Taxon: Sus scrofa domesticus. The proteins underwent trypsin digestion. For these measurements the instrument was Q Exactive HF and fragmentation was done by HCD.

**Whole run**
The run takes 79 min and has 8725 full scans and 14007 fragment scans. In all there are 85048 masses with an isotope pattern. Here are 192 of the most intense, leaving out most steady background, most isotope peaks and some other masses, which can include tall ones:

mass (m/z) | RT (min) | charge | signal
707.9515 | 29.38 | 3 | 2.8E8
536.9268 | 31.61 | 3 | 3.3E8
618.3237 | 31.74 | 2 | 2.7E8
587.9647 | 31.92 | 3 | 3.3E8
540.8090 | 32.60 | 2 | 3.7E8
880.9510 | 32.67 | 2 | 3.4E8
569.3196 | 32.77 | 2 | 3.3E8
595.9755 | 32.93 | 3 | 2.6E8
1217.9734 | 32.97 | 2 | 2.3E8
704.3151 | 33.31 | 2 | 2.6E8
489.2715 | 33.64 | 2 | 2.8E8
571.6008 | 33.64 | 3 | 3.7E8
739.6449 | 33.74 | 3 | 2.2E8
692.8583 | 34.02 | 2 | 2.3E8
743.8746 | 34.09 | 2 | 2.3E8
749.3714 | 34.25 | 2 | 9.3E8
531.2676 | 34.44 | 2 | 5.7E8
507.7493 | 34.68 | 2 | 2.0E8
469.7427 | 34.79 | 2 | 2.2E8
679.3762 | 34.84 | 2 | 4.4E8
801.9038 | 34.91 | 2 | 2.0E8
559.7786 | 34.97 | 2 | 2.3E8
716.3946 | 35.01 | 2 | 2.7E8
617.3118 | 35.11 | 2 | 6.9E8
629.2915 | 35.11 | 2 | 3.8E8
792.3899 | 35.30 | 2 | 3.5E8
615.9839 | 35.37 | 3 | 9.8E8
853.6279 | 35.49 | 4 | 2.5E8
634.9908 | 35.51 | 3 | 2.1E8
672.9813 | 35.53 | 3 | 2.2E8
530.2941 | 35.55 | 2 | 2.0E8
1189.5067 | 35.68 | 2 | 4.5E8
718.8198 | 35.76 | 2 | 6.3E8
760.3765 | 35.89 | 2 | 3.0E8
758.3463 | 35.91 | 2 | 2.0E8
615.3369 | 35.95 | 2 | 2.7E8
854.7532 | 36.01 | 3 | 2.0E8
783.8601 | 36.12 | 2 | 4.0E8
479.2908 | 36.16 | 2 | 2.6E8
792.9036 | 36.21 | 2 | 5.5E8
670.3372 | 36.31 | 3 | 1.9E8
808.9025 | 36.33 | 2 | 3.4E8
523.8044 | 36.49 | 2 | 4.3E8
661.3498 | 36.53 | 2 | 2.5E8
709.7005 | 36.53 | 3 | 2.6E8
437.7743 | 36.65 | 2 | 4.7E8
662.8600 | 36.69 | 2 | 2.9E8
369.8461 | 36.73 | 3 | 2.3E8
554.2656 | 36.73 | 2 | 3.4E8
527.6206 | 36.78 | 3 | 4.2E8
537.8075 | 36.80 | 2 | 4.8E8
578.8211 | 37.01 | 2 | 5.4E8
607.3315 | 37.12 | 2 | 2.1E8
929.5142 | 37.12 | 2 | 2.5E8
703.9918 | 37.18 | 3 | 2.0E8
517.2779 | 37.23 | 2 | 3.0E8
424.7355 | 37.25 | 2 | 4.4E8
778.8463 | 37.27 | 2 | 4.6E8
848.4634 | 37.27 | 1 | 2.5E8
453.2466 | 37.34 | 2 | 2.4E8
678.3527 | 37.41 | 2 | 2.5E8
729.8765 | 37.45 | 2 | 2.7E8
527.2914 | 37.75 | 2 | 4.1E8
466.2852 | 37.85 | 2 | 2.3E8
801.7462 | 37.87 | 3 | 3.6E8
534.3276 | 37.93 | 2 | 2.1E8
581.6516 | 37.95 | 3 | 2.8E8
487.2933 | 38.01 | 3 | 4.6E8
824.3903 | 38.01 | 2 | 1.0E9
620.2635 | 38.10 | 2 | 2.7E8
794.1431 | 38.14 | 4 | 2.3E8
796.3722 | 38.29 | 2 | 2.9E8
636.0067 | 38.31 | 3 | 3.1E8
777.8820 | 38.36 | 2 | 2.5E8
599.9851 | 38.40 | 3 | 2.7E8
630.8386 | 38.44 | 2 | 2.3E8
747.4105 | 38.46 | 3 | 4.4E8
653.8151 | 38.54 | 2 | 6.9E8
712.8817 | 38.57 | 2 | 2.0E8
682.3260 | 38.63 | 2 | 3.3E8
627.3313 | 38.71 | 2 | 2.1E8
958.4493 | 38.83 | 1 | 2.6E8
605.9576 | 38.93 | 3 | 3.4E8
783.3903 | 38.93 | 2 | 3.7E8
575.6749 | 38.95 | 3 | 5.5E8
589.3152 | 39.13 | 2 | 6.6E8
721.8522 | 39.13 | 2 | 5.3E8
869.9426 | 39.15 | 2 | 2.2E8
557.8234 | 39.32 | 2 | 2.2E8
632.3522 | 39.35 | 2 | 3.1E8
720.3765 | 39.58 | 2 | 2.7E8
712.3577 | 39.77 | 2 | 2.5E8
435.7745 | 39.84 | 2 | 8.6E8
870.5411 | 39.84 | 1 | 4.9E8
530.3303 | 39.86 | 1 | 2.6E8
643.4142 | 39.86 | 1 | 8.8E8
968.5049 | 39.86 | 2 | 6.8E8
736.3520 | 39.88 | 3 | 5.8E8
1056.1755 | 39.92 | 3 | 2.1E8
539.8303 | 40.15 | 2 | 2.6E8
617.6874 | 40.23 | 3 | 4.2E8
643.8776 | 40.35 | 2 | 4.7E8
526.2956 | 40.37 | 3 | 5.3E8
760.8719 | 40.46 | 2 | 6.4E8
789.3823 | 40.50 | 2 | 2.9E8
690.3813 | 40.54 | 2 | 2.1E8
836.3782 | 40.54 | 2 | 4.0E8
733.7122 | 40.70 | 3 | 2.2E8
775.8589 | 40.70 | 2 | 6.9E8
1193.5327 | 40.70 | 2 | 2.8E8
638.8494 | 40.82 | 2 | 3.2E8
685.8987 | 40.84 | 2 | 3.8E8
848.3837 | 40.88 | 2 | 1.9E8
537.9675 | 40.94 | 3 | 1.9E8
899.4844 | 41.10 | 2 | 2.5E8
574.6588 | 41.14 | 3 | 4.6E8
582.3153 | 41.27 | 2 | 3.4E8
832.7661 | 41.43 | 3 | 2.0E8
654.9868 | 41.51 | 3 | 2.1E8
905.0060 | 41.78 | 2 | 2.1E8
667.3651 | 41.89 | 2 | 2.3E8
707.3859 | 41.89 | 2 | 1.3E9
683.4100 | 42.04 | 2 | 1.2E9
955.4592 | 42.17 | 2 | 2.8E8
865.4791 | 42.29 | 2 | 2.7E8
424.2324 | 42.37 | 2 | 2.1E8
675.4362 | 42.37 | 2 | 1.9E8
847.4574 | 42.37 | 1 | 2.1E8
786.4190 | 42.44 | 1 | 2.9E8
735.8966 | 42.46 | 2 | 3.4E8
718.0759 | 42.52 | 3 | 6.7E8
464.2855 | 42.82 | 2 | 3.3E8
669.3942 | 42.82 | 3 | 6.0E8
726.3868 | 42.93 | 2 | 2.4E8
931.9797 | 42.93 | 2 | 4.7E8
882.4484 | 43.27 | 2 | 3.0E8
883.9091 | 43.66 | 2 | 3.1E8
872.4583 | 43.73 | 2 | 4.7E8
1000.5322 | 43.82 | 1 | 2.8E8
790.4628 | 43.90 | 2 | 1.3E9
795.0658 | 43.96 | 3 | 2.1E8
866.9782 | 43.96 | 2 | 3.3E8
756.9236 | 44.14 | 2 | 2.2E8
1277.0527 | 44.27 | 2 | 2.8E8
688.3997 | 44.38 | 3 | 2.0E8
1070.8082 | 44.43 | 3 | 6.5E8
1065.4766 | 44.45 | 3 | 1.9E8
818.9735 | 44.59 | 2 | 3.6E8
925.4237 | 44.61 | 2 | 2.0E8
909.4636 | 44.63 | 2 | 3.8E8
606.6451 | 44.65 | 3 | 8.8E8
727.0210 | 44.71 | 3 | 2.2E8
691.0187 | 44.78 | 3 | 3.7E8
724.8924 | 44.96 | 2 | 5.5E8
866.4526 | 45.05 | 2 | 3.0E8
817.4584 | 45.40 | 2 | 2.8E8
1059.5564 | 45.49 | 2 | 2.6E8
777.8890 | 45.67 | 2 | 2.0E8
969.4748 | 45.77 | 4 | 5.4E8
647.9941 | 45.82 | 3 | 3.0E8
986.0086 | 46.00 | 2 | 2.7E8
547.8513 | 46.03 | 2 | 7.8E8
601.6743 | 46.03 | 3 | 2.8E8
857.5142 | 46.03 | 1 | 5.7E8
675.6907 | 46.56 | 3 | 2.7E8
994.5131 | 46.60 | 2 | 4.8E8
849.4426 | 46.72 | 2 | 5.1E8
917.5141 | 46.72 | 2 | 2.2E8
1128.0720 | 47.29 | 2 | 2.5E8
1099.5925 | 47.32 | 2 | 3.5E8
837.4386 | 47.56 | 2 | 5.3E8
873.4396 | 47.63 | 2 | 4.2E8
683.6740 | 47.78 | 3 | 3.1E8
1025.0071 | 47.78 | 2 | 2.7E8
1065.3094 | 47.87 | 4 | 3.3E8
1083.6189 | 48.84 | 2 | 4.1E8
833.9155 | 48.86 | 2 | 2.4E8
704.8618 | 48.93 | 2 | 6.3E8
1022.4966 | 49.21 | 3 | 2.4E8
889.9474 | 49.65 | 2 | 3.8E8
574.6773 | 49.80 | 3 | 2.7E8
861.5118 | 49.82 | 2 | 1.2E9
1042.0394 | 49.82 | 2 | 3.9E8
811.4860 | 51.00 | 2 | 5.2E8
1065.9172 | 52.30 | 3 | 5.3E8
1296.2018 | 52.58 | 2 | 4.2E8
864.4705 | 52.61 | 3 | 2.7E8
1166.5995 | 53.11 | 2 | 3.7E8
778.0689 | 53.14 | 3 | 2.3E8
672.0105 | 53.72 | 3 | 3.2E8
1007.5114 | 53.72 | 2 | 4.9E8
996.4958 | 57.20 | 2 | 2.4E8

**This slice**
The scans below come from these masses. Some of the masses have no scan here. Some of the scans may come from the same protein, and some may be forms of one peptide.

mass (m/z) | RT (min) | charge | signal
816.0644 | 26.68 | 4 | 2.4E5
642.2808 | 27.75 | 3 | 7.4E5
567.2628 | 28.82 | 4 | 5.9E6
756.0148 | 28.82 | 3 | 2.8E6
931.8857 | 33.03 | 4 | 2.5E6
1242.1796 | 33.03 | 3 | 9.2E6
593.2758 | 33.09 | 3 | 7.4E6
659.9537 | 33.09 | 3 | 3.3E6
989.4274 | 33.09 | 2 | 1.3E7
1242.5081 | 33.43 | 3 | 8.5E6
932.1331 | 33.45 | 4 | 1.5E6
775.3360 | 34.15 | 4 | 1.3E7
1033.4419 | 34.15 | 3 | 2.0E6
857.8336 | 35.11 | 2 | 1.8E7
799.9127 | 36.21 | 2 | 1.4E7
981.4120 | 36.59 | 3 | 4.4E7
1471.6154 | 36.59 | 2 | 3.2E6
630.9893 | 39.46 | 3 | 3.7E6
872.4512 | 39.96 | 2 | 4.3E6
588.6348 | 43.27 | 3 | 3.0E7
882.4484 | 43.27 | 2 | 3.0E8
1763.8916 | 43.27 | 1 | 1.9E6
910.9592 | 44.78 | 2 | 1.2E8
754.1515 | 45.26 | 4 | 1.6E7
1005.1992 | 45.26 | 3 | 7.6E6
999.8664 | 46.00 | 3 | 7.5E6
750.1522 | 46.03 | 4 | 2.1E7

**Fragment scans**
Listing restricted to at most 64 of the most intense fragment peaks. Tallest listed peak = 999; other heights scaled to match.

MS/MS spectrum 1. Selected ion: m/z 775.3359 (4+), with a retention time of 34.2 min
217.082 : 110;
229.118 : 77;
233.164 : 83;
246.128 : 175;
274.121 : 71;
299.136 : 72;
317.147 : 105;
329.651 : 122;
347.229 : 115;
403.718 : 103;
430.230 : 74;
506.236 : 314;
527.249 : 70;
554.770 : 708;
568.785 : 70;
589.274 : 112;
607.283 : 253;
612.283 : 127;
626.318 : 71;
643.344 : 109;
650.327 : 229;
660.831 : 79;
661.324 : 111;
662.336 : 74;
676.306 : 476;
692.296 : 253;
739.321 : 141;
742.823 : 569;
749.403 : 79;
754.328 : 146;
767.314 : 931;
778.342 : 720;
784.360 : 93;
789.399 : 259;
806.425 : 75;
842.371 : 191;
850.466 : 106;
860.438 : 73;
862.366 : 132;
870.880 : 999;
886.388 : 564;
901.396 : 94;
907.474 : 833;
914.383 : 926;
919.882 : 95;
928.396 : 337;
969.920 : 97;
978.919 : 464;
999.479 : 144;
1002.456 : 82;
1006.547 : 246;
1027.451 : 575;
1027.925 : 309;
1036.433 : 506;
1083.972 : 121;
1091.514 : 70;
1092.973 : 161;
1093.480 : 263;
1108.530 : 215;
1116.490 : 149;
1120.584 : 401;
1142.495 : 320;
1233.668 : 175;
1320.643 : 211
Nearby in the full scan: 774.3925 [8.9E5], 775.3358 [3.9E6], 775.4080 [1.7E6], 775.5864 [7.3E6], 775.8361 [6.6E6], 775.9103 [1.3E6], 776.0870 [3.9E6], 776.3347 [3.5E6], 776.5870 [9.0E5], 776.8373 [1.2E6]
Top hit: RFSDTC[Carbamidomethyl]FLDTDGQATC[Carbamidomethyl]DAC[Carbamidomethyl]APGYTGRR (near certain, 99%)
Source protein: Basement membrane-specific heparan sulfate proteoglycan core protein (A0A481BCW8)
Fragment annotation:
- 806.425: y7
- 403.718: y7++
- 1108.530: y10
- 554.770: y10++
- 612.283: y11++
- 692.296: y12++
- 742.823: y13++
- 778.342: y14++
- 842.371: y15++
- 870.880: y16++
- 928.396: y17++
- 978.919: y18++
- 1036.433: y19++
- 1092.973: y20++
- 506.236: b4
- 607.283: b5
- 767.314: b6
- 914.383: b7
- 1142.495: b9
- 789.399: y7-NH3
- 860.438: y8-NH3
- 430.230: y8-H2O++
- 1091.514: y10-NH3
- 862.366: y16-NH3++
- 919.882: y17-NH3++
- 969.920: y18-H2O++
- 1027.925: y19-NH3++
- 1083.972: y20-H2O++
- 589.274: b5-H2O
- 739.321: a6
- 886.388: a7
- 217.082: int. DT
- 229.118: int. LD
- 1093.480: y20++ 13C
Likely co-fragmented peptide: TSQLNVGTSTDVSLK (2+), giving b3 317.147, y3 347.229, b6 643.344, y7 749.403, y9 907.474, y10 1006.547, y11 1120.584, y12 1233.668

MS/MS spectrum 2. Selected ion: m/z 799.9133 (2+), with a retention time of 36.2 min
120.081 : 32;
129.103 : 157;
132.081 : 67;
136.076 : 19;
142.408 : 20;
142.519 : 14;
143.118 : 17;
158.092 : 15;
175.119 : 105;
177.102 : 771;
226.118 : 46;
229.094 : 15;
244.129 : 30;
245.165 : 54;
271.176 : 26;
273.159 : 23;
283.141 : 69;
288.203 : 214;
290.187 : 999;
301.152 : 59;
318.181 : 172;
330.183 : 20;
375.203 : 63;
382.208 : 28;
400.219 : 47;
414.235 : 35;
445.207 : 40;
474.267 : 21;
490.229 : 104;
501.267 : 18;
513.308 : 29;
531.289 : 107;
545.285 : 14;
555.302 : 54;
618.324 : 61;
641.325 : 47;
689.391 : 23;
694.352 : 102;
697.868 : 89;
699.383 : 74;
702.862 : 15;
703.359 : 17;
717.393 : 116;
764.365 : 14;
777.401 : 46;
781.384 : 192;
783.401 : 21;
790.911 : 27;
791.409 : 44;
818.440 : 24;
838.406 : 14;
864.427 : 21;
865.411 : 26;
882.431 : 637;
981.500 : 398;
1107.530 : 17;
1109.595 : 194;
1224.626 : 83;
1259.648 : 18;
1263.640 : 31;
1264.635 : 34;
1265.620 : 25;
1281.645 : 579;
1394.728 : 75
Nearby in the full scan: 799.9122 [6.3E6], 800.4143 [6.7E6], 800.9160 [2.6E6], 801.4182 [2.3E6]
Top hit: [Carbamidomethyl]-FLGDKVTSYGGELR (likely, 80%); or other (long shot, 20%)
Source protein: Basement membrane-specific heparan sulfate proteoglycan core protein (A0A481BCW8), if the peptide is right
Fragment annotation:
- 175.119: y1
- 288.203: y2
- 474.267: y4
- 531.289: y5
- 694.352: y6
- 781.384: y7
- 882.431: y8
- 981.500: y9
- 1109.595: y10
- 555.302: y10++
- 1224.626: y11
- 1281.645: y12
- 641.325: y12++
- 1394.728: y13
- 697.868: y13++
- 318.181: b2
- 375.203: b3
- 490.229: b4
- 618.324: b5
- 717.393: b6
- 818.440: b7
- 158.092: y1-NH3
- 271.176: y2-NH3
- 400.219: y3-NH3
- 764.365: y7-NH3
- 864.427: y8-H2O
- 865.411: y8-NH3
- 1263.640: y12-H2O
- 699.383: b6-H2O
- 177.102: a1
- 290.187: a2
- 790.911: precursor-H2O++
- 244.129: int. DK
- 301.152: int. GDK
- 414.235: int. LGDK
- 120.081: imm(F)
- 136.076: imm(Y)
- 791.409: precursor-H2O++ 13C
- 1264.635: y12-H2O 13C

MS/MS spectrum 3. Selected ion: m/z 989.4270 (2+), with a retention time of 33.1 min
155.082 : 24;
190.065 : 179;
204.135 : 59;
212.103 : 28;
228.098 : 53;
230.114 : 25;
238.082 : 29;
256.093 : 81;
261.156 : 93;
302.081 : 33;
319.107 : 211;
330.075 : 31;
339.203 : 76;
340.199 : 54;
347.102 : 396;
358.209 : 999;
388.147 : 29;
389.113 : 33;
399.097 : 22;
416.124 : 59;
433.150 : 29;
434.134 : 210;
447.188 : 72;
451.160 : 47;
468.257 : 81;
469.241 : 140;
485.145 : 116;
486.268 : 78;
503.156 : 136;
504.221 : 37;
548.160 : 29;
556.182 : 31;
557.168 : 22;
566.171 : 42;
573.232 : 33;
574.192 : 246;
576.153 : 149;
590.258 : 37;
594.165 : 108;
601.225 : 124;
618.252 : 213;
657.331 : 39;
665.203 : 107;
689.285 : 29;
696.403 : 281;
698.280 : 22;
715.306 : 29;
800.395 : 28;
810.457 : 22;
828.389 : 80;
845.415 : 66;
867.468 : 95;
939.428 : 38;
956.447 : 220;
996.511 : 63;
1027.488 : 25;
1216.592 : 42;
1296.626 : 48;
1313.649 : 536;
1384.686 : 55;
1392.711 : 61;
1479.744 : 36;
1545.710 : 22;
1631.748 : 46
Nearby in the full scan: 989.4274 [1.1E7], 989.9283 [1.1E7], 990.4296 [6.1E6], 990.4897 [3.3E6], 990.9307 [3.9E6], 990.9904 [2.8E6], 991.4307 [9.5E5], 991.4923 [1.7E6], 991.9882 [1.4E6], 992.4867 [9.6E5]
Top hit: [Carbamidomethyl]-C[Carbamidomethyl]ESC[Carbamidomethyl]APGYEGNPIQPGGK (very likely, 90%)
Source protein: Basement membrane-specific heparan sulfate proteoglycan core protein (A0A481BCW8)
Fragment annotation:
- 204.135: y2
- 261.156: y3
- 358.209: y4
- 486.268: y5
- 696.403: y7
- 867.468: y9
- 996.511: y10
- 1216.592: y12
- 1313.649: y13
- 657.331: y13++
- 1384.686: y14
- 1631.748: y16
- 347.102: b2
- 434.134: b3
- 594.165: b4
- 665.203: b5
- 340.199: y4-H2O
- 469.241: y5-NH3
- 1296.626: y13-NH3
- 416.124: b3-H2O
- 576.153: b4-H2O
- 190.065: a1
- 319.107: a2
- 566.171: a4
- 155.082: int. PG
- 212.103: int. NP
- 339.203: int. PIQ
- 447.188: int. PGYE
- 618.252: int. PGYEGN

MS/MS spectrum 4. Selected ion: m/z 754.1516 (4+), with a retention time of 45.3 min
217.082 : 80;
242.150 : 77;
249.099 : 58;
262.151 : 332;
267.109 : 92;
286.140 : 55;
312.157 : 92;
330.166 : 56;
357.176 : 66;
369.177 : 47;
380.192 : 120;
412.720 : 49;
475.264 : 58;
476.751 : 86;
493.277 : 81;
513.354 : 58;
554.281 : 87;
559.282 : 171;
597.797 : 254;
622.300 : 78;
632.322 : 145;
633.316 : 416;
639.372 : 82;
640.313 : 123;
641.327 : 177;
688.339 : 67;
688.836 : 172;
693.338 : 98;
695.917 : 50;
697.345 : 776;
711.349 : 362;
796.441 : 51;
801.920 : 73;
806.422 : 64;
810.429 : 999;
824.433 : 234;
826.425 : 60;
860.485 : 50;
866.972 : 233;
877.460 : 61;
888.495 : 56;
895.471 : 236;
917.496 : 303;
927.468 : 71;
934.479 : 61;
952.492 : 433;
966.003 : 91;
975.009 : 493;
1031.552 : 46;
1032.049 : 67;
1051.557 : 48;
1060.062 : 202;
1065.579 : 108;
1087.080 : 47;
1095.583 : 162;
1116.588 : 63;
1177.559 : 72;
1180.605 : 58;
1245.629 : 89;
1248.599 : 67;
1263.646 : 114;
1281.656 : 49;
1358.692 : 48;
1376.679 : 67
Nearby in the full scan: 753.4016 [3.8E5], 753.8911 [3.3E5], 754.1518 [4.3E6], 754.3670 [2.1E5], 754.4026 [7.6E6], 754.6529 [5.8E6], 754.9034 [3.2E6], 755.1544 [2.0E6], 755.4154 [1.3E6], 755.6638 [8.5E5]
Top hit: EHLLM[Oxidation]ALAGIDTLLIQASYTQRPAESR (near certain, 99%)
Source protein: Basement membrane-specific heparan sulfate proteoglycan core protein (A0A481BCW8)
Fragment annotation:
- 262.151: y2
- 559.282: y5
- 554.281: y9++
- 597.797: y10++
- 633.316: y11++
- 697.345: y12++
- 810.429: y14++
- 866.972: y15++
- 917.496: y16++
- 975.009: y17++
- 1031.552: y18++
- 1060.062: y19++
- 1095.583: y20++
- 267.109: b2
- 380.192: b3
- 493.277: b4
- 640.313: b5
- 711.349: b6
- 824.433: b7
- 412.720: b7++
- 895.471: b8
- 952.492: b9
- 476.751: b9++
- 1065.579: b10
- 1180.605: b11
- 1281.656: b12
- 641.327: b12++
- 826.425: y7-NH3
- 927.468: y8-NH3
- 1177.559: y10-NH3
- 1248.599: y11-NH3
- 688.339: y12-H2O++
- 688.836: y12-NH3++
- 801.920: y14-NH3++
- 966.003: y17-H2O++
- 1051.557: y19-NH3++
- 249.099: b2-H2O
- 475.264: b4-H2O
- 622.300: b5-H2O
- 693.338: b6-H2O
- 806.422: b7-H2O
- 877.460: b8-H2O
- 888.495: b9-CH4SO
- 934.479: b9-H2O
- 1263.646: b12-H2O
- 632.322: b12-H2O++
- 796.441: a7
- 217.082: int. DT
- 242.150: int. IQ
- 286.140: int. GID
- 312.157: int. IDT-H2O
- 330.166: int. IDT
- 357.176: int. AGID
- 1032.049: y18++ 13C

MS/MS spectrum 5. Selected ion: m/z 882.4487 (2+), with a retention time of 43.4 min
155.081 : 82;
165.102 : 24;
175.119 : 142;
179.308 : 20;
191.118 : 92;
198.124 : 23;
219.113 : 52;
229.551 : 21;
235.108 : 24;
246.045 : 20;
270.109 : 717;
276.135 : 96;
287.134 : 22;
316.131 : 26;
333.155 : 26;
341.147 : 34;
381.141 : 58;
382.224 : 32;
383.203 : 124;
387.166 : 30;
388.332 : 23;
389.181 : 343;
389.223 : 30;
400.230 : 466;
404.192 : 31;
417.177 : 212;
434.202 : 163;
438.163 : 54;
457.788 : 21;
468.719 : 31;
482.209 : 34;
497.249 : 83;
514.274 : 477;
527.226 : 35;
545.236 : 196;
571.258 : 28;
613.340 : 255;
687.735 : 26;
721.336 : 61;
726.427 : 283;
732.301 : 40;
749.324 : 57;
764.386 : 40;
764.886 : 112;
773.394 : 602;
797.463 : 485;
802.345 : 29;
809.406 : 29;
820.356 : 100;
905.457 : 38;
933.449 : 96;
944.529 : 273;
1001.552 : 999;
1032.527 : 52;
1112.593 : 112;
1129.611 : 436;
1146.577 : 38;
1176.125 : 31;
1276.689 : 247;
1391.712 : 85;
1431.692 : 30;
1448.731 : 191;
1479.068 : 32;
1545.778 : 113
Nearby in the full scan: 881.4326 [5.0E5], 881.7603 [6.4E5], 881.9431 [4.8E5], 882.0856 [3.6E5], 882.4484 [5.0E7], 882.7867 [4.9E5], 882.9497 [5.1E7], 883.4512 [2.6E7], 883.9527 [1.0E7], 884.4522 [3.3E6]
Top hit: FAPGDFQGFALVNPQR (near certain, 99%)
Source protein: Basement membrane-specific heparan sulfate proteoglycan core protein (A0A481BCW8)
Fragment annotation:
- 175.119: y1
- 400.230: y3
- 514.274: y4
- 613.340: y5
- 726.427: y6
- 797.463: y7
- 944.529: y8
- 1001.552: y9
- 1129.611: y10
- 1276.689: y11
- 1391.712: y12
- 1448.731: y13
- 1545.778: y14
- 773.394: y14++
- 219.113: b2
- 820.356: b8
- 383.203: y3-NH3
- 497.249: y4-NH3
- 1112.593: y10-NH3
- 1431.692: y13-NH3
- 764.386: y14-H2O++
- 764.886: y14-NH3++
- 802.345: b8-H2O
- 191.118: a2
- 155.081: int. PG
- 270.109: int. PGD
- 276.135: int. FQ
- 333.155: int. FQG
- 341.147: int. APGD
- 404.192: int. QGFA
- 417.177: int. PGDF
- 545.236: int. PGDFQ

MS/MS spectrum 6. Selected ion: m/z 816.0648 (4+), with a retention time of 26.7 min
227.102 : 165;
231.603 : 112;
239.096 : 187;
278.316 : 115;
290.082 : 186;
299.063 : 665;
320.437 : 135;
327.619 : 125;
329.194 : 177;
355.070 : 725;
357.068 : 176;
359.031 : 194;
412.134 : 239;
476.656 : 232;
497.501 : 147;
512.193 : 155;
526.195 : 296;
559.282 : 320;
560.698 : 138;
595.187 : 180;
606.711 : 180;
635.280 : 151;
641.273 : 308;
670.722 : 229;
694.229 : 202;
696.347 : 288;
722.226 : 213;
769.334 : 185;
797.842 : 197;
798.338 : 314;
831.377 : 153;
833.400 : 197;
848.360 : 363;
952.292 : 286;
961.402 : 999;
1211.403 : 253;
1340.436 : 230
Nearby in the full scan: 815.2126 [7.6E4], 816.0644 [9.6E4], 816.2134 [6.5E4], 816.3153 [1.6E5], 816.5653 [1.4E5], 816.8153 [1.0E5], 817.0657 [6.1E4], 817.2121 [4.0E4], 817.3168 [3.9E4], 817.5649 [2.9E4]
Top hit: C[Pyro-carbamidomethyl]SC[Carbamidomethyl]HGHTEVC[Carbamidomethyl]EPETGAC[Carbamidomethyl]QGC[Carbamidomethyl]QHHTEGPR (long shot, 35%); or other (likely, 65%)
Source protein: Basement membrane-specific heparan sulfate proteoglycan core protein (A0A481BCW8), if the peptide is right
Fragment annotation:
- 329.194: y3
- 559.282: y5
- 696.347: y6
- 833.400: y7
- 769.334: y13++
- 797.842: y14++
- 848.360: y15++
- 961.402: y17++
- 641.273: y17+++
- 722.226: b6
- 412.134: b7++
- 952.292: b8
- 476.656: b8++
- 526.195: b9++
- 1211.403: b10
- 1340.436: b11
- 670.722: b11++
- 227.102: int. EP
- 290.082: int. C[Carbamidomethyl]E
- 798.338: y14++ 13C

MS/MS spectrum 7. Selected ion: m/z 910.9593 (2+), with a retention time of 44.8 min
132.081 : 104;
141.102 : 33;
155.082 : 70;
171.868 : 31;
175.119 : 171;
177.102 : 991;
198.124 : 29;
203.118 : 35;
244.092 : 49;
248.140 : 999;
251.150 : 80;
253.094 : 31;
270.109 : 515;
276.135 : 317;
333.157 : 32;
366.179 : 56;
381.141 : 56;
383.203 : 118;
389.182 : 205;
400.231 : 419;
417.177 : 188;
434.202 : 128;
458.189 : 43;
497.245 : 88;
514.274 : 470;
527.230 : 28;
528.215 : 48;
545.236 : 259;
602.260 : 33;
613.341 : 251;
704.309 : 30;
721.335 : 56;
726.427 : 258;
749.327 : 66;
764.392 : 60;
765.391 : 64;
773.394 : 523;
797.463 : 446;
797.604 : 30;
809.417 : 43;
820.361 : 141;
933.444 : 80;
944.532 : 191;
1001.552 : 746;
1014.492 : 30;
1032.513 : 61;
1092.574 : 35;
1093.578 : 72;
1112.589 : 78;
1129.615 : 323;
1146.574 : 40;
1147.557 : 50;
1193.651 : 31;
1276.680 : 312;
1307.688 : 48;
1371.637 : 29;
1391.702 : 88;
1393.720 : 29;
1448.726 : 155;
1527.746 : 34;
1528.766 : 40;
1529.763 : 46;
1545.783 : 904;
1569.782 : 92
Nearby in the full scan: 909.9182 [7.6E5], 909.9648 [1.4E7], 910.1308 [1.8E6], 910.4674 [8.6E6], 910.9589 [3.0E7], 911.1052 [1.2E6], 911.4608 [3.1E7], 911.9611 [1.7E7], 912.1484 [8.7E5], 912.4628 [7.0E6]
Relative to scan 5, the neutral mass is about 57.02 Da heavier. The peaks in common include that scan's y8, y9, y10, y11, y12, y13, y14 and y14++. Moved by the same mass: scan 5's b2 to 276.135.
Top hit: [Carbamidomethyl]-FAPGDFQGFALVNPQR (toss-up, 60%); or other (toss-up, 40%)
Source protein: Basement membrane-specific heparan sulfate proteoglycan core protein (A0A481BCW8), if the peptide is right
Fragment annotation:
- 175.119: y1
- 400.231: y3
- 514.274: y4
- 613.341: y5
- 726.427: y6
- 797.463: y7
- 944.532: y8
- 1001.552: y9
- 1129.615: y10
- 1276.680: y11
- 1391.702: y12
- 1448.726: y13
- 1545.783: y14
- 773.394: y14++
- 276.135: b2
- 545.236: b5
- 820.361: b7
- 383.203: y3-NH3
- 497.245: y4-NH3
- 1112.589: y10-NH3
- 1528.766: y14-NH3
- 764.392: y14-H2O++
- 527.230: b5-H2O
- 177.102: a1
- 248.140: a2
- 155.082: int. PG
- 270.109: int. PGD
- 333.157: int. FQG
- 417.177: int. PGDF
- 602.260: int. PGDFQG
- 1529.763: y14-NH3 13C

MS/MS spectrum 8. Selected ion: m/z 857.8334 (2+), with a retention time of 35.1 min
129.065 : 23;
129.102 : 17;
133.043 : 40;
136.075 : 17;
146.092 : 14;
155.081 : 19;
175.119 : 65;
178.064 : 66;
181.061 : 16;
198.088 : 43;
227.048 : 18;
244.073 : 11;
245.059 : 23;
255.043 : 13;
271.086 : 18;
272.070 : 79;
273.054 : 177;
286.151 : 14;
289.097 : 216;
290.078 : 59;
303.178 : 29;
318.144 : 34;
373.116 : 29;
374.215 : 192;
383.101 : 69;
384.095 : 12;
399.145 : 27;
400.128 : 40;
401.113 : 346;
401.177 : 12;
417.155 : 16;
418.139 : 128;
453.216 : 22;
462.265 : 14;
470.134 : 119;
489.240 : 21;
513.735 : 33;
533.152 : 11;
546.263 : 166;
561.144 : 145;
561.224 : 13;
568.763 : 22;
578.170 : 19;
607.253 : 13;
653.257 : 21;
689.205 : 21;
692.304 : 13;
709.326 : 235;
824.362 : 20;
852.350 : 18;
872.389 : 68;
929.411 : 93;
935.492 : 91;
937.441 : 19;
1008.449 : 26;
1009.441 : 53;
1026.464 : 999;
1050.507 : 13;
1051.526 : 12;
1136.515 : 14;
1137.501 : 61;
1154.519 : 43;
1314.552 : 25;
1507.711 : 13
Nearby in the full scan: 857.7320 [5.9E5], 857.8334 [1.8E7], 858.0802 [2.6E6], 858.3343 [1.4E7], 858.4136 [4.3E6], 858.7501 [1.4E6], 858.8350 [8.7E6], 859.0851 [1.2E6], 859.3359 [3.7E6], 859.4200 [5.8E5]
Top hit: C[Carbamidomethyl]EQ[Ammonia-loss]C[Carbamidomethyl]QPGYYGDAQR (likely, 70%); or other (long shot, 30%)
Source protein: Basement membrane-specific heparan sulfate proteoglycan core protein (A0A481BCW8), if the peptide is right
Fragment annotation:
- 175.119: y1
- 303.178: y2
- 374.215: y3
- 489.240: y4
- 546.263: y5
- 709.326: y6
- 872.389: y7
- 929.411: y8
- 1026.464: y9
- 513.735: y9++
- 1154.519: y10
- 1314.552: y11
- 290.078: b2
- 401.113: b3
- 561.144: b4
- 689.205: b5
- 286.151: y2-NH3
- 692.304: y6-NH3
- 1008.449: y9-H2O
- 1009.441: y9-NH3
- 1136.515: y10-H2O
- 1137.501: y10-NH3
- 568.763: y10-H2O++
- 272.070: b2-H2O
- 383.101: b3-H2O
- 133.043: a1
- 373.116: a3
- 533.152: a4
- 155.081: int. PG
- 289.097: int. C[Carbamidomethyl]Q
- 318.144: int. PGY
- 400.128: int. Q[Ammonia-loss]C[Carbamidomethyl]Q
- 653.257: int. PGYYGD
- 136.075: imm(Y)

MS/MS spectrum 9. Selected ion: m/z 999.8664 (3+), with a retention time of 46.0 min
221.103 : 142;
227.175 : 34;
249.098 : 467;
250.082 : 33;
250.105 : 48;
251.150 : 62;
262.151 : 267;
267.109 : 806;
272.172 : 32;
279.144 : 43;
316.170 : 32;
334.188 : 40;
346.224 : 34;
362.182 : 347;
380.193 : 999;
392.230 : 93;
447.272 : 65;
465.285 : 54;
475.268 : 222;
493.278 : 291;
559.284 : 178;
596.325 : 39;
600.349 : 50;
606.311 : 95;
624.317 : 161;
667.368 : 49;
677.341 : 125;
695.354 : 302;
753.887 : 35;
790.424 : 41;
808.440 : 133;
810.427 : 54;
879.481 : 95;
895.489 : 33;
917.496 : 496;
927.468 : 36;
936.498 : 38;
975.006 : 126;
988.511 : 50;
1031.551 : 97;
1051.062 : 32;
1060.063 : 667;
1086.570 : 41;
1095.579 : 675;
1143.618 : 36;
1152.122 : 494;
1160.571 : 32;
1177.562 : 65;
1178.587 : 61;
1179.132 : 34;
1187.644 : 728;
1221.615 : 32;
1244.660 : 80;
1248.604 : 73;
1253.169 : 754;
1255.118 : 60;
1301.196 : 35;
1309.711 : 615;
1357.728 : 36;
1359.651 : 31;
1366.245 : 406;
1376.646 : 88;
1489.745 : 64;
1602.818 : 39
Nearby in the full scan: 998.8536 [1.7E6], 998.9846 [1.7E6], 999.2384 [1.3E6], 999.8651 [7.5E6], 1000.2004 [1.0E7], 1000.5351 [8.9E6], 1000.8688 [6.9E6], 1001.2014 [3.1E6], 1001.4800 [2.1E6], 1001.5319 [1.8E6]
Compared with scan 4, this peptide measures about 16.00 Da lighter. Recurring here: scan 4's y2, y5, y14++, y16++, y17++, y18++, y19++ and y20++. Moved by the same mass: that scan's b5 to 624.317, b6 to 695.354, b7 to 808.440, b8 to 879.481, b9 to 936.498.
Top hit: EHLLMALAGIDTLLIQASYTQRPAESR (near certain, 99%)
Source protein: Basement membrane-specific heparan sulfate proteoglycan core protein (A0A481BCW8)
Fragment annotation:
- 262.151: y2
- 559.284: y5
- 753.887: y13++
- 810.427: y14++
- 917.496: y16++
- 975.006: y17++
- 1031.551: y18++
- 1060.063: y19++
- 1095.579: y20++
- 1152.122: y21++
- 1187.644: y22++
- 1253.169: y23++
- 1309.711: y24++
- 1366.245: y25++
- 267.109: b2
- 380.193: b3
- 493.278: b4
- 624.317: b5
- 695.354: b6
- 808.440: b7
- 879.481: b8
- 936.498: b9
- 927.468: y8-NH3
- 1177.562: y10-NH3
- 1248.604: y11-NH3
- 1376.646: y12-NH3
- 1489.745: y13-NH3
- 1602.818: y14-NH3
- 1051.062: y19-H2O++
- 1086.570: y20-H2O++
- 1143.618: y21-NH3++
- 1179.132: y22-NH3++
- 1301.196: y24-NH3++
- 1357.728: y25-NH3++
- 249.098: b2-H2O
- 362.182: b3-H2O
- 475.268: b4-H2O
- 606.311: b5-H2O
- 677.341: b6-H2O
- 790.424: b7-H2O
- 465.285: a4
- 596.325: a5
- 227.175: int. LL
- 251.150: int. HL
- 316.170: int. LMA

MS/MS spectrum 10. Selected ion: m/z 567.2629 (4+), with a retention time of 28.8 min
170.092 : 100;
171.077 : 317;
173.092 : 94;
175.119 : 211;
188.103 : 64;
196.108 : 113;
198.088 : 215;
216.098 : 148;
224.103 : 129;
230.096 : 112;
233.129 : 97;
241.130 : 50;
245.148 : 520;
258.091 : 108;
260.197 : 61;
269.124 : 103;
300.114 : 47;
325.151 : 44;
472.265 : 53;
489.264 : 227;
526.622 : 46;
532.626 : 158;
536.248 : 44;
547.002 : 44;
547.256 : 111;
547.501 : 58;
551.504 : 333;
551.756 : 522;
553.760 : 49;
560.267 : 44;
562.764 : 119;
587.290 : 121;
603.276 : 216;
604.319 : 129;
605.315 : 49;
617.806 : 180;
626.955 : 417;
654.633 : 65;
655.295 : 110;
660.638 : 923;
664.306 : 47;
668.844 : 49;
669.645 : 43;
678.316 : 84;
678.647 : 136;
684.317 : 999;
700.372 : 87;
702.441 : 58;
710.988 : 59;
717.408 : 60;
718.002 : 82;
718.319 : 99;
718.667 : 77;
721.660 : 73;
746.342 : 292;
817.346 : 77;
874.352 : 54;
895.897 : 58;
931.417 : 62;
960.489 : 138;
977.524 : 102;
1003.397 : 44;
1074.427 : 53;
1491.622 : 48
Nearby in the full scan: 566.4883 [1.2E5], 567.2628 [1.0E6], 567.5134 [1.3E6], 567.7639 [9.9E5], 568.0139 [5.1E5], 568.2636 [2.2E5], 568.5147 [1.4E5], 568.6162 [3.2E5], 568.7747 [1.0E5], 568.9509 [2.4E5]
Top hit: [Carbamidomethyl]-GTATAC[Carbamidomethyl]RPC[Carbamidomethyl]PC[Carbamidomethyl]PYIDASRR (very likely, 85%); or other (long shot, 15%)
Source protein: Basement membrane-specific heparan sulfate proteoglycan core protein (A0A481BCW8)
Fragment annotation:
- 175.119: y1
- 245.148: y4++
- 604.319: y5
- 717.408: y6
- 977.524: y8
- 489.264: y8++
- 617.806: y10++
- 746.342: y12++
- 603.276: y14+++
- 626.955: y15+++
- 660.638: y16+++
- 684.317: y17+++
- 718.002: y18+++
- 216.098: b2
- 472.265: y4-NH3
- 587.290: y5-NH3
- 700.372: y6-NH3
- 960.489: y8-NH3
- 560.267: y9-H2O++
- 895.897: y14-NH3++
- 931.417: y15-NH3++
- 198.088: b2-H2O
- 269.124: b3-H2O
- 188.103: a2
- 562.764: precursor-H2O++++
- 173.092: int. TA
- 230.096: int. PC[Carbamidomethyl]-CO
- 258.091: int. PC[Carbamidomethyl]

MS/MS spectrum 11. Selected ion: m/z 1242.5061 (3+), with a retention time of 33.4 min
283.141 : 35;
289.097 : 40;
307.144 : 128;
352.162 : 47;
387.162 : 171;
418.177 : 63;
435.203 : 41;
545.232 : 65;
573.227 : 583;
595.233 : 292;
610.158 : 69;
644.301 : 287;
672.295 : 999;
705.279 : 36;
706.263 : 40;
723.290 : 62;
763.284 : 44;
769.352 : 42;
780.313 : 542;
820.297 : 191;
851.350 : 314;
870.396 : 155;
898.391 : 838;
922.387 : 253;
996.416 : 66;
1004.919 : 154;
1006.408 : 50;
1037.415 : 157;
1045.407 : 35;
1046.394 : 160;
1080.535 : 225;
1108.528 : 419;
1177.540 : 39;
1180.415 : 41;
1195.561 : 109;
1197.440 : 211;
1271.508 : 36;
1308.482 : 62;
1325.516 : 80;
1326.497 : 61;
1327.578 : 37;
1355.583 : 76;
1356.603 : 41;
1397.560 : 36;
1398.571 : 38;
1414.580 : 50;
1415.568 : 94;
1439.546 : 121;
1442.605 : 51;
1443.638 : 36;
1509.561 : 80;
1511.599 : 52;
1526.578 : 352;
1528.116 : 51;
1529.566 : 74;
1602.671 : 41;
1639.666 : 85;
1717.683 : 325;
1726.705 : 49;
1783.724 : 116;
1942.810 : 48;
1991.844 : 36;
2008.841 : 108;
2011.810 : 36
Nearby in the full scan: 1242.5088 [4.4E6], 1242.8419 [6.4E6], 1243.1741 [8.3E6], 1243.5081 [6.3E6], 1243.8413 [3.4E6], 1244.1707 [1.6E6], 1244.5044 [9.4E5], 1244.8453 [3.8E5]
Top hit: RDDGQ[Deamidated]VPEPISC[Carbamidomethyl]SC[Carbamidomethyl]DPQGSISNQC[Carbamidomethyl]DAAGQC[Carbamidomethyl]QC[Carbamidomethyl]K (very likely, 95%)
Source protein: Basement membrane-specific heparan sulfate proteoglycan core protein (A0A481BCW8)
Fragment annotation:
- 307.144: y2
- 435.203: y3
- 595.233: y4
- 723.290: y5
- 780.313: y6
- 851.350: y7
- 922.387: y8
- 1037.415: y9
- 1197.440: y10
- 1325.516: y11
- 1439.546: y12
- 1526.578: y13
- 1639.666: y14
- 1726.705: y15
- 1783.724: y16
- 2008.841: y18
- 1004.919: y18++
- 387.162: b3
- 573.227: b5
- 672.295: b6
- 769.352: b7
- 898.391: b8
- 1108.528: b10
- 1195.561: b11
- 1355.583: b12
- 1717.683: b15
- 1942.810: b17
- 418.177: y3-NH3
- 706.263: y5-NH3
- 763.284: y6-NH3
- 1180.415: y10-NH3
- 1308.482: y11-NH3
- 1509.561: y13-NH3
- 1177.540: b11-H2O
- 545.232: a5
- 644.301: a6
- 870.396: a8
- 1080.535: a10
- 283.141: int. PQG
- 289.097: int. QC[Carbamidomethyl]

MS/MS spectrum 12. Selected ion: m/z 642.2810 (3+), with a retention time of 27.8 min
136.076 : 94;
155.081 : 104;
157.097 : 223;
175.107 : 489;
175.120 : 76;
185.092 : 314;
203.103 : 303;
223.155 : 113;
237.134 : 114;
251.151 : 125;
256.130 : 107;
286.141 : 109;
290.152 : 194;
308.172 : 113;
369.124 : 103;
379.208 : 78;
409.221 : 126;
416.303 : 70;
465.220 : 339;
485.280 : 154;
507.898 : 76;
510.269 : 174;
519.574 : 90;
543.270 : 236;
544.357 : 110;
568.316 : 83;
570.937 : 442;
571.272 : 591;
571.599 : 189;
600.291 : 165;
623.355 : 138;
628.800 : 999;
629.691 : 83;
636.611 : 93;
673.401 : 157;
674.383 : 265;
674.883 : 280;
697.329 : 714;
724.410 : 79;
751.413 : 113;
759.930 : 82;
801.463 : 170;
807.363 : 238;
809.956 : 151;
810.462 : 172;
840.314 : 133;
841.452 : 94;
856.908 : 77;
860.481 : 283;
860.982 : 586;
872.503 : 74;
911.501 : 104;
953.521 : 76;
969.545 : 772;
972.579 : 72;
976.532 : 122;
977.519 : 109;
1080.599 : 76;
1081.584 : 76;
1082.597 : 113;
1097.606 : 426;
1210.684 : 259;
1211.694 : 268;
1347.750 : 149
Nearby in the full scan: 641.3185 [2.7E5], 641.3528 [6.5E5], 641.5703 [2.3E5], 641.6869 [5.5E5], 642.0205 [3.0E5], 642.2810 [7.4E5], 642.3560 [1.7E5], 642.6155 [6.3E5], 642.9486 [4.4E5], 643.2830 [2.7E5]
Top hit: C[Pyro-carbamidomethyl]APGYHGNPSQGQPC[Carbamidomethyl]RR (toss-up, 40%); or other (toss-up, 60%)
Source protein: Basement membrane-specific heparan sulfate proteoglycan core protein (A0A481BCW8), if the peptide is right
Fragment annotation:
- 175.120: y1
- 543.270: y9++
- 600.291: y10++
- 628.800: y11++
- 697.329: y12++
- 570.937: y15+++
- 369.124: b4
- 840.314: b8
- 286.141: y4-NH3++
- 636.611: precursor-NH3+++
- 136.076: imm(Y)
- 571.272: y15+++ 13C

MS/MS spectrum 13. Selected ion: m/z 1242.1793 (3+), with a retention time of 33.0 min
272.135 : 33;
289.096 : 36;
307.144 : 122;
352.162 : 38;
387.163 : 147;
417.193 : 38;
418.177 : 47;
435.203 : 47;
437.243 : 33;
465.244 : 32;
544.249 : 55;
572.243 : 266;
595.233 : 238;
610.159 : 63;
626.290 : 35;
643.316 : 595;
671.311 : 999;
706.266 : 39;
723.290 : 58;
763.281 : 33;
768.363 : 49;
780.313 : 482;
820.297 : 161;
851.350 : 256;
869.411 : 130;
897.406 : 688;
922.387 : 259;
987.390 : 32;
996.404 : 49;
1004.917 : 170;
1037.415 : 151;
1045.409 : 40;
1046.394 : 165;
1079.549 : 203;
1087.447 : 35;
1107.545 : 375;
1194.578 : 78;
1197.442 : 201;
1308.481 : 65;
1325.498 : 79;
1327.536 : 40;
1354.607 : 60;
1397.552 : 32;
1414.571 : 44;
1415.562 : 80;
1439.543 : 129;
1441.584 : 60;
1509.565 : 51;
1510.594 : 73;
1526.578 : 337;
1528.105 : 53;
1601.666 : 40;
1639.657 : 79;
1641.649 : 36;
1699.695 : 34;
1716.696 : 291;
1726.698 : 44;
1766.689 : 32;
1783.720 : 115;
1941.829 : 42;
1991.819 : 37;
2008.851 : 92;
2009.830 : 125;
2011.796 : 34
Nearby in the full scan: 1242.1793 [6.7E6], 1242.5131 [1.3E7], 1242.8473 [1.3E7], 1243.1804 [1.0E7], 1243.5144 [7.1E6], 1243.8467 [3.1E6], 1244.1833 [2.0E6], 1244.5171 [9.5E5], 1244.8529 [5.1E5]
Relative to scan 11, the neutral mass is about 0.98 Da lighter. Recurring here: scan 11's y10, y11, y12, y13, y14, y15, y16 and y18++. Shifted by that mass: scan 11's b5 to 572.243, b6 to 671.311, b7 to 768.363, b8 to 897.406, b10 to 1107.545.
Top hit: RDDGQVPEPISC[Carbamidomethyl]SC[Carbamidomethyl]DPQGSISNQC[Carbamidomethyl]DAAGQC[Carbamidomethyl]QC[Carbamidomethyl]K (near certain, 99%)
Source protein: Basement membrane-specific heparan sulfate proteoglycan core protein (A0A481BCW8)
Fragment annotation:
- 307.144: y2
- 435.203: y3
- 595.233: y4
- 723.290: y5
- 780.313: y6
- 851.350: y7
- 922.387: y8
- 1037.415: y9
- 1197.442: y10
- 1325.498: y11
- 1439.543: y12
- 1526.578: y13
- 1639.657: y14
- 1726.698: y15
- 1783.720: y16
- 1004.917: y18++
- 1414.571: y25++
- 272.135: b2
- 387.163: b3
- 572.243: b5
- 671.311: b6
- 768.363: b7
- 897.406: b8
- 1107.545: b10
- 1194.578: b11
- 1354.607: b12
- 1601.666: b14
- 1716.696: b15
- 417.193: y3-H2O
- 418.177: y3-NH3
- 706.266: y5-NH3
- 763.281: y6-NH3
- 1308.481: y11-NH3
- 1509.565: y13-NH3
- 1766.689: y16-NH3
- 996.404: y18-NH3++
- 544.249: a5
- 643.316: a6
- 869.411: a8
- 1079.549: a10
- 289.096: int. QC[Carbamidomethyl]
- 437.243: int. PEPI

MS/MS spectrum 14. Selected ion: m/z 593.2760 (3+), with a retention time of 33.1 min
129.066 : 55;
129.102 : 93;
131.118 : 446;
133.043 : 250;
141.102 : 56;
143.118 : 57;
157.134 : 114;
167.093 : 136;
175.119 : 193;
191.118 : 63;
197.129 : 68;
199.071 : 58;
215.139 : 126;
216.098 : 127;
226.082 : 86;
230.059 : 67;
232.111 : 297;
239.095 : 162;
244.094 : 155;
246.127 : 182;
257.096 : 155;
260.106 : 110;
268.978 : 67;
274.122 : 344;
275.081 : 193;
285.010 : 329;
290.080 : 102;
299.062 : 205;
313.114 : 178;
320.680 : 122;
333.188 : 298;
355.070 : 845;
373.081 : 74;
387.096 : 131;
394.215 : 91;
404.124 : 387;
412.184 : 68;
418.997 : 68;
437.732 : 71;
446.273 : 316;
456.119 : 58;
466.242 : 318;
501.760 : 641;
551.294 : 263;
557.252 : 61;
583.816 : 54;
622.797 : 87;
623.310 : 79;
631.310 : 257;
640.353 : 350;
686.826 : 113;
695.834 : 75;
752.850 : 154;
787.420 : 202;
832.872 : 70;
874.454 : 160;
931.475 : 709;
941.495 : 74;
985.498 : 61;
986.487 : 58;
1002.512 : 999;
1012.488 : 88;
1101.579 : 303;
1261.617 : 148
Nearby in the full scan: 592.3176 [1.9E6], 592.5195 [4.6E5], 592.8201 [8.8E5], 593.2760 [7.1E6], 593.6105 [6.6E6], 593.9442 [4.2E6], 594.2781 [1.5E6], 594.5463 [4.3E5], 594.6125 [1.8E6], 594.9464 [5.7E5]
Top hit: LC[Carbamidomethyl]NEC[Carbamidomethyl]VAGSFH[Carbamidomethyl]LSAR (very likely, 90%)
Source protein: Basement membrane-specific heparan sulfate proteoglycan core protein (A0A481BCW8)
Fragment annotation:
- 175.119: y1
- 333.188: y3
- 446.273: y4
- 640.353: y5
- 320.680: y5++
- 787.420: y6
- 394.215: y6++
- 874.454: y7
- 437.732: y7++
- 931.475: y8
- 466.242: y8++
- 1002.512: y9
- 501.760: y9++
- 1101.579: y10
- 551.294: y10++
- 1261.617: y11
- 631.310: y11++
- 695.834: y12++
- 752.850: y13++
- 832.872: y14++
- 274.122: b2
- 622.797: y11-NH3++
- 686.826: y12-H2O++
- 246.127: a2
- 129.066: int. AG
- 216.098: int. AGS
- 226.082: int. NE-H2O
- 232.111: int. C[Carbamidomethyl]V-CO
- 244.094: int. NE
- 260.106: int. C[Carbamidomethyl]V
- 275.081: int. C[Carbamidomethyl]N
- 290.080: int. EC[Carbamidomethyl]
- 404.124: int. C[Carbamidomethyl]NE
- 133.043: imm(C(cam))

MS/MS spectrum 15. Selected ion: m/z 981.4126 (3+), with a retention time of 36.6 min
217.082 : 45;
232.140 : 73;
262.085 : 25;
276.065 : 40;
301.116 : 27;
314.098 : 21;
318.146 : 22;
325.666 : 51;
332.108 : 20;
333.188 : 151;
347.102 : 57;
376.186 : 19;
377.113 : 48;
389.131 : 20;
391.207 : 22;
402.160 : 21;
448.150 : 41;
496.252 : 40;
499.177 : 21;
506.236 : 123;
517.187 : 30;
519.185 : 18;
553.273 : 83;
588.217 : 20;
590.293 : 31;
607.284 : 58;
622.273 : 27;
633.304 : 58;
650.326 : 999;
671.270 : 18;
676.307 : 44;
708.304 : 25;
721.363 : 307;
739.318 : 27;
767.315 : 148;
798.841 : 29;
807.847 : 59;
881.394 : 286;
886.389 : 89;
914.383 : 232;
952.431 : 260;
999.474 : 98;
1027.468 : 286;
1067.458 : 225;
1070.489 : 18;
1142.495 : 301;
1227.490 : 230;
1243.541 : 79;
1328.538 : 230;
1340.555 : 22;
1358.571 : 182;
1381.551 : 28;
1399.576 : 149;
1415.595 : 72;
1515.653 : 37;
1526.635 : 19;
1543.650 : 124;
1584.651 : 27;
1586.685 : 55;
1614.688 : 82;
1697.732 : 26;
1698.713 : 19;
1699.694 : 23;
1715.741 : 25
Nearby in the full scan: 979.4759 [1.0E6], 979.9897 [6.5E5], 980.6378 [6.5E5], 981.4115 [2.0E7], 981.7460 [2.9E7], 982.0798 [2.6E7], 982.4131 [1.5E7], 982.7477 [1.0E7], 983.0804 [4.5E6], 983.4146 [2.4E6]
Relative to scan 1, this peptide measures about 156.10 Da lighter. The peaks in common include that scan's b4, b5, b6, b7 and b9. Shifted by that mass, divided by the ion's charge: that scan's y7 to 650.326 (y6 here), y7++ to 325.666 (y6++ here), y10 to 952.431 (y9 here).
Top hit: RFSDTC[Carbamidomethyl]FLDTDGQATC[Carbamidomethyl]DAC[Carbamidomethyl]APGYTGR (near certain, 99%)
Source protein: Basement membrane-specific heparan sulfate proteoglycan core protein (A0A481BCW8)
Fragment annotation:
- 232.140: y2
- 333.188: y3
- 496.252: y4
- 553.273: y5
- 650.326: y6
- 325.666: y6++
- 721.363: y7
- 881.394: y8
- 952.431: y9
- 1067.458: y10
- 1227.490: y11
- 1328.538: y12
- 1399.576: y13
- 1584.651: y15
- 1699.694: y16
- 391.207: b3
- 506.236: b4
- 607.284: b5
- 767.315: b6
- 914.383: b7
- 1027.468: b8
- 1142.495: b9
- 1243.541: b10
- 622.273: b10++
- 1358.571: b11
- 1415.595: b12
- 708.304: b12++
- 1543.650: b13
- 1614.688: b14
- 807.847: b14++
- 1715.741: b15
- 633.304: y6-NH3
- 1381.551: y13-H2O
- 1340.555: b11-H2O
- 671.270: b11-NH3++
- 1526.635: b13-NH3
- 798.841: b14-H2O++
- 1697.732: b15-H2O
- 1698.713: b15-NH3
- 739.318: a6
- 886.389: a7
- 999.474: a8
- 1515.653: a13
- 1586.685: a14
- 217.082: int. DT
- 262.085: int. TC[Carbamidomethyl]
- 276.065: int. C[Carbamidomethyl]D
- 301.116: int. DGQ
- 314.098: int. DTD-H2O
- 318.146: int. PGY
- 332.108: int. DTD
- 347.102: int. C[Carbamidomethyl]DA
- 376.186: int. FLD
- 377.113: int. DTC[Carbamidomethyl]
- 389.131: int. DTDG
- 402.160: int. TDGQ
- 448.150: int. ATC[Carbamidomethyl]D

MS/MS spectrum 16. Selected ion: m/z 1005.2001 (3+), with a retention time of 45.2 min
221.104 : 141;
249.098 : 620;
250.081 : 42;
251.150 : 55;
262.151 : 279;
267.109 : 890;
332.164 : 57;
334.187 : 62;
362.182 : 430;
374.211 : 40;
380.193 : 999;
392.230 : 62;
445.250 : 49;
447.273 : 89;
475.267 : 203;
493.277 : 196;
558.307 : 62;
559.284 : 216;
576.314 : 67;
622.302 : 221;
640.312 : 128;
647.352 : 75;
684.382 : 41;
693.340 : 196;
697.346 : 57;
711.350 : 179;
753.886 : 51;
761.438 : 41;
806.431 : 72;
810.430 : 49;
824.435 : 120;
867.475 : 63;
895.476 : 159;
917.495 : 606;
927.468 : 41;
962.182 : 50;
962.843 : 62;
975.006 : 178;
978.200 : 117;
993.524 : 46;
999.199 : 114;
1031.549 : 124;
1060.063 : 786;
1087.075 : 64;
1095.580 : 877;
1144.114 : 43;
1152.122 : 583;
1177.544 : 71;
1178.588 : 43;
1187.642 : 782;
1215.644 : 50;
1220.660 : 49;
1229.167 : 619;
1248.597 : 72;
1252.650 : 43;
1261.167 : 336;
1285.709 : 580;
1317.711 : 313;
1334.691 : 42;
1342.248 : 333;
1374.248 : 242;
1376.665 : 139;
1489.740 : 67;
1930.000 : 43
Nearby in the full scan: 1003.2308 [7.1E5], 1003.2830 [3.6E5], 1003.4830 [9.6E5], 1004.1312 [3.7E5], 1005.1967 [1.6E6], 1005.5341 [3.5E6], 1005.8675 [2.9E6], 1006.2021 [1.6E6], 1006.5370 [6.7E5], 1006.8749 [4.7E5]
The same neutral mass as scan 4, in a different charge state and at about the same time. Shared peaks include that scan's y5, y12++, y14++, y16++, y17++, y18++, y19++ and y20++.
Top hit: EHLLM[Oxidation]ALAGIDTLLIQASYTQRPAESR (near certain, 99%)
Source protein: Basement membrane-specific heparan sulfate proteoglycan core protein (A0A481BCW8)
Fragment annotation:
- 262.151: y2
- 559.284: y5
- 697.346: y12++
- 753.886: y13++
- 810.430: y14++
- 917.495: y16++
- 975.006: y17++
- 1031.549: y18++
- 1060.063: y19++
- 1095.580: y20++
- 1152.122: y21++
- 1187.642: y22++
- 1261.167: y23++
- 1317.711: y24++
- 1374.248: y25++
- 962.182: y26+++
- 267.109: b2
- 380.193: b3
- 493.277: b4
- 640.312: b5
- 711.350: b6
- 824.435: b7
- 895.476: b8
- 927.468: y8-NH3
- 1248.597: y11-NH3
- 1376.665: y12-NH3
- 1489.740: y13-NH3
- 1087.075: y20-NH3++
- 1229.167: y23-CH4SO++
- 1252.650: y23-NH3++
- 1285.709: y24-CH4SO++
- 1342.248: y25-CH4SO++
- 249.098: b2-H2O
- 362.182: b3-H2O
- 475.267: b4-H2O
- 576.314: b5-CH4SO
- 622.302: b5-H2O
- 647.352: b6-CH4SO
- 693.340: b6-H2O
- 806.431: b7-H2O
- 867.475: a8
- 999.199: precursor-H2O+++
- 251.150: int. HL
- 332.164: int. LM[Oxidation]A
- 374.211: int. LLM[Oxidation]
- 445.250: int. LLM[Oxidation]A

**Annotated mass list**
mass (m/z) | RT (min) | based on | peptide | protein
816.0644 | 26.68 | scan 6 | C[Pyro-carbamidomethyl]SC[Carbamidomethyl]HGHTEVC[Carbamidomethyl]EPETGAC[Carbamidomethyl]QGC[Carbamidomethyl]QHHTEGPR (only a guess) | Basement membrane-specific heparan sulfate proteoglycan core protein (A0A481BCW8), if the peptide is right
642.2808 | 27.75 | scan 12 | C[Pyro-carbamidomethyl]APGYHGNPSQGQPC[Carbamidomethyl]RR (only a guess) | Basement membrane-specific heparan sulfate proteoglycan core protein (A0A481BCW8), if the peptide is right
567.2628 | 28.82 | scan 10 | [Carbamidomethyl]-GTATAC[Carbamidomethyl]RPC[Carbamidomethyl]PC[Carbamidomethyl]PYIDASRR | Basement membrane-specific heparan sulfate proteoglycan core protein (A0A481BCW8)
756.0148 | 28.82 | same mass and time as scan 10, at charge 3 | [Carbamidomethyl]-GTATAC[Carbamidomethyl]RPC[Carbamidomethyl]PC[Carbamidomethyl]PYIDASRR | Basement membrane-specific heparan sulfate proteoglycan core protein (A0A481BCW8)
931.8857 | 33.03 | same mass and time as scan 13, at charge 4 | RDDGQVPEPISC[Carbamidomethyl]SC[Carbamidomethyl]DPQGSISNQC[Carbamidomethyl]DAAGQC[Carbamidomethyl]QC[Carbamidomethyl]K | Basement membrane-specific heparan sulfate proteoglycan core protein (A0A481BCW8)
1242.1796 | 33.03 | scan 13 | RDDGQVPEPISC[Carbamidomethyl]SC[Carbamidomethyl]DPQGSISNQC[Carbamidomethyl]DAAGQC[Carbamidomethyl]QC[Carbamidomethyl]K | Basement membrane-specific heparan sulfate proteoglycan core protein (A0A481BCW8)
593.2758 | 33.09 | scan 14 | LC[Carbamidomethyl]NEC[Carbamidomethyl]VAGSFH[Carbamidomethyl]LSAR | Basement membrane-specific heparan sulfate proteoglycan core protein (A0A481BCW8)
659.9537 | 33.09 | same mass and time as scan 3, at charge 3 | [Carbamidomethyl]-C[Carbamidomethyl]ESC[Carbamidomethyl]APGYEGNPIQPGGK | Basement membrane-specific heparan sulfate proteoglycan core protein (A0A481BCW8)
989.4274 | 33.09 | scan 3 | [Carbamidomethyl]-C[Carbamidomethyl]ESC[Carbamidomethyl]APGYEGNPIQPGGK | Basement membrane-specific heparan sulfate proteoglycan core protein (A0A481BCW8)
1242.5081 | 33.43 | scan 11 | RDDGQ[Deamidated]VPEPISC[Carbamidomethyl]SC[Carbamidomethyl]DPQGSISNQC[Carbamidomethyl]DAAGQC[Carbamidomethyl]QC[Carbamidomethyl]K | Basement membrane-specific heparan sulfate proteoglycan core protein (A0A481BCW8)
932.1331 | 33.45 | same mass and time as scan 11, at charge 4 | RDDGQ[Deamidated]VPEPISC[Carbamidomethyl]SC[Carbamidomethyl]DPQGSISNQC[Carbamidomethyl]DAAGQC[Carbamidomethyl]QC[Carbamidomethyl]K | Basement membrane-specific heparan sulfate proteoglycan core protein (A0A481BCW8)
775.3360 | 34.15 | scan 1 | RFSDTC[Carbamidomethyl]FLDTDGQATC[Carbamidomethyl]DAC[Carbamidomethyl]APGYTGRR | Basement membrane-specific heparan sulfate proteoglycan core protein (A0A481BCW8)
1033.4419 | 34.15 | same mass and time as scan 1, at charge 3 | RFSDTC[Carbamidomethyl]FLDTDGQATC[Carbamidomethyl]DAC[Carbamidomethyl]APGYTGRR | Basement membrane-specific heparan sulfate proteoglycan core protein (A0A481BCW8)
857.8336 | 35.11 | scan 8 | C[Carbamidomethyl]EQ[Ammonia-loss]C[Carbamidomethyl]QPGYYGDAQR (uncertain) | Basement membrane-specific heparan sulfate proteoglycan core protein (A0A481BCW8), if the peptide is right
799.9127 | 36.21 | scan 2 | [Carbamidomethyl]-FLGDKVTSYGGELR (uncertain) | Basement membrane-specific heparan sulfate proteoglycan core protein (A0A481BCW8), if the peptide is right
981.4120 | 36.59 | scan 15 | RFSDTC[Carbamidomethyl]FLDTDGQATC[Carbamidomethyl]DAC[Carbamidomethyl]APGYTGR | Basement membrane-specific heparan sulfate proteoglycan core protein (A0A481BCW8)
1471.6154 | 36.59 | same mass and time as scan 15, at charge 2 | RFSDTC[Carbamidomethyl]FLDTDGQATC[Carbamidomethyl]DAC[Carbamidomethyl]APGYTGR | Basement membrane-specific heparan sulfate proteoglycan core protein (A0A481BCW8)
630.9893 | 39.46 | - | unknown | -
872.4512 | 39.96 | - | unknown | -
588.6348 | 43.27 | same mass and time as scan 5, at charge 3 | FAPGDFQGFALVNPQR | Basement membrane-specific heparan sulfate proteoglycan core protein (A0A481BCW8)
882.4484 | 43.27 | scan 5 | FAPGDFQGFALVNPQR | Basement membrane-specific heparan sulfate proteoglycan core protein (A0A481BCW8)
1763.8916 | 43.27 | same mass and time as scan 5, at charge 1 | FAPGDFQGFALVNPQR | Basement membrane-specific heparan sulfate proteoglycan core protein (A0A481BCW8)
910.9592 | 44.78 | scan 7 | [Carbamidomethyl]-FAPGDFQGFALVNPQR (uncertain) | Basement membrane-specific heparan sulfate proteoglycan core protein (A0A481BCW8), if the peptide is right
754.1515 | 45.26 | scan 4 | EHLLM[Oxidation]ALAGIDTLLIQASYTQRPAESR | Basement membrane-specific heparan sulfate proteoglycan core protein (A0A481BCW8)
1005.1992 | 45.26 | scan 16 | EHLLM[Oxidation]ALAGIDTLLIQASYTQRPAESR | Basement membrane-specific heparan sulfate proteoglycan core protein (A0A481BCW8)
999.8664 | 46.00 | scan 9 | EHLLMALAGIDTLLIQASYTQRPAESR | Basement membrane-specific heparan sulfate proteoglycan core protein (A0A481BCW8)
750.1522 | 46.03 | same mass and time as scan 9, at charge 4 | EHLLMALAGIDTLLIQASYTQRPAESR | Basement membrane-specific heparan sulfate proteoglycan core protein (A0A481BCW8)

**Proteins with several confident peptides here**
- Scans 1, 3, 4, 5, 9, 10, 11, 13, 14, 15 and 16: 8 peptides of Basement membrane-specific heparan sulfate proteoglycan core protein (A0A481BCW8). These scans cover residues 809-871, 905-919, 1078-1104, 1268-1300 and 1352-1367 of its 4403 residues. Scans 2, 6, 7, 8 and 12 may belong here too.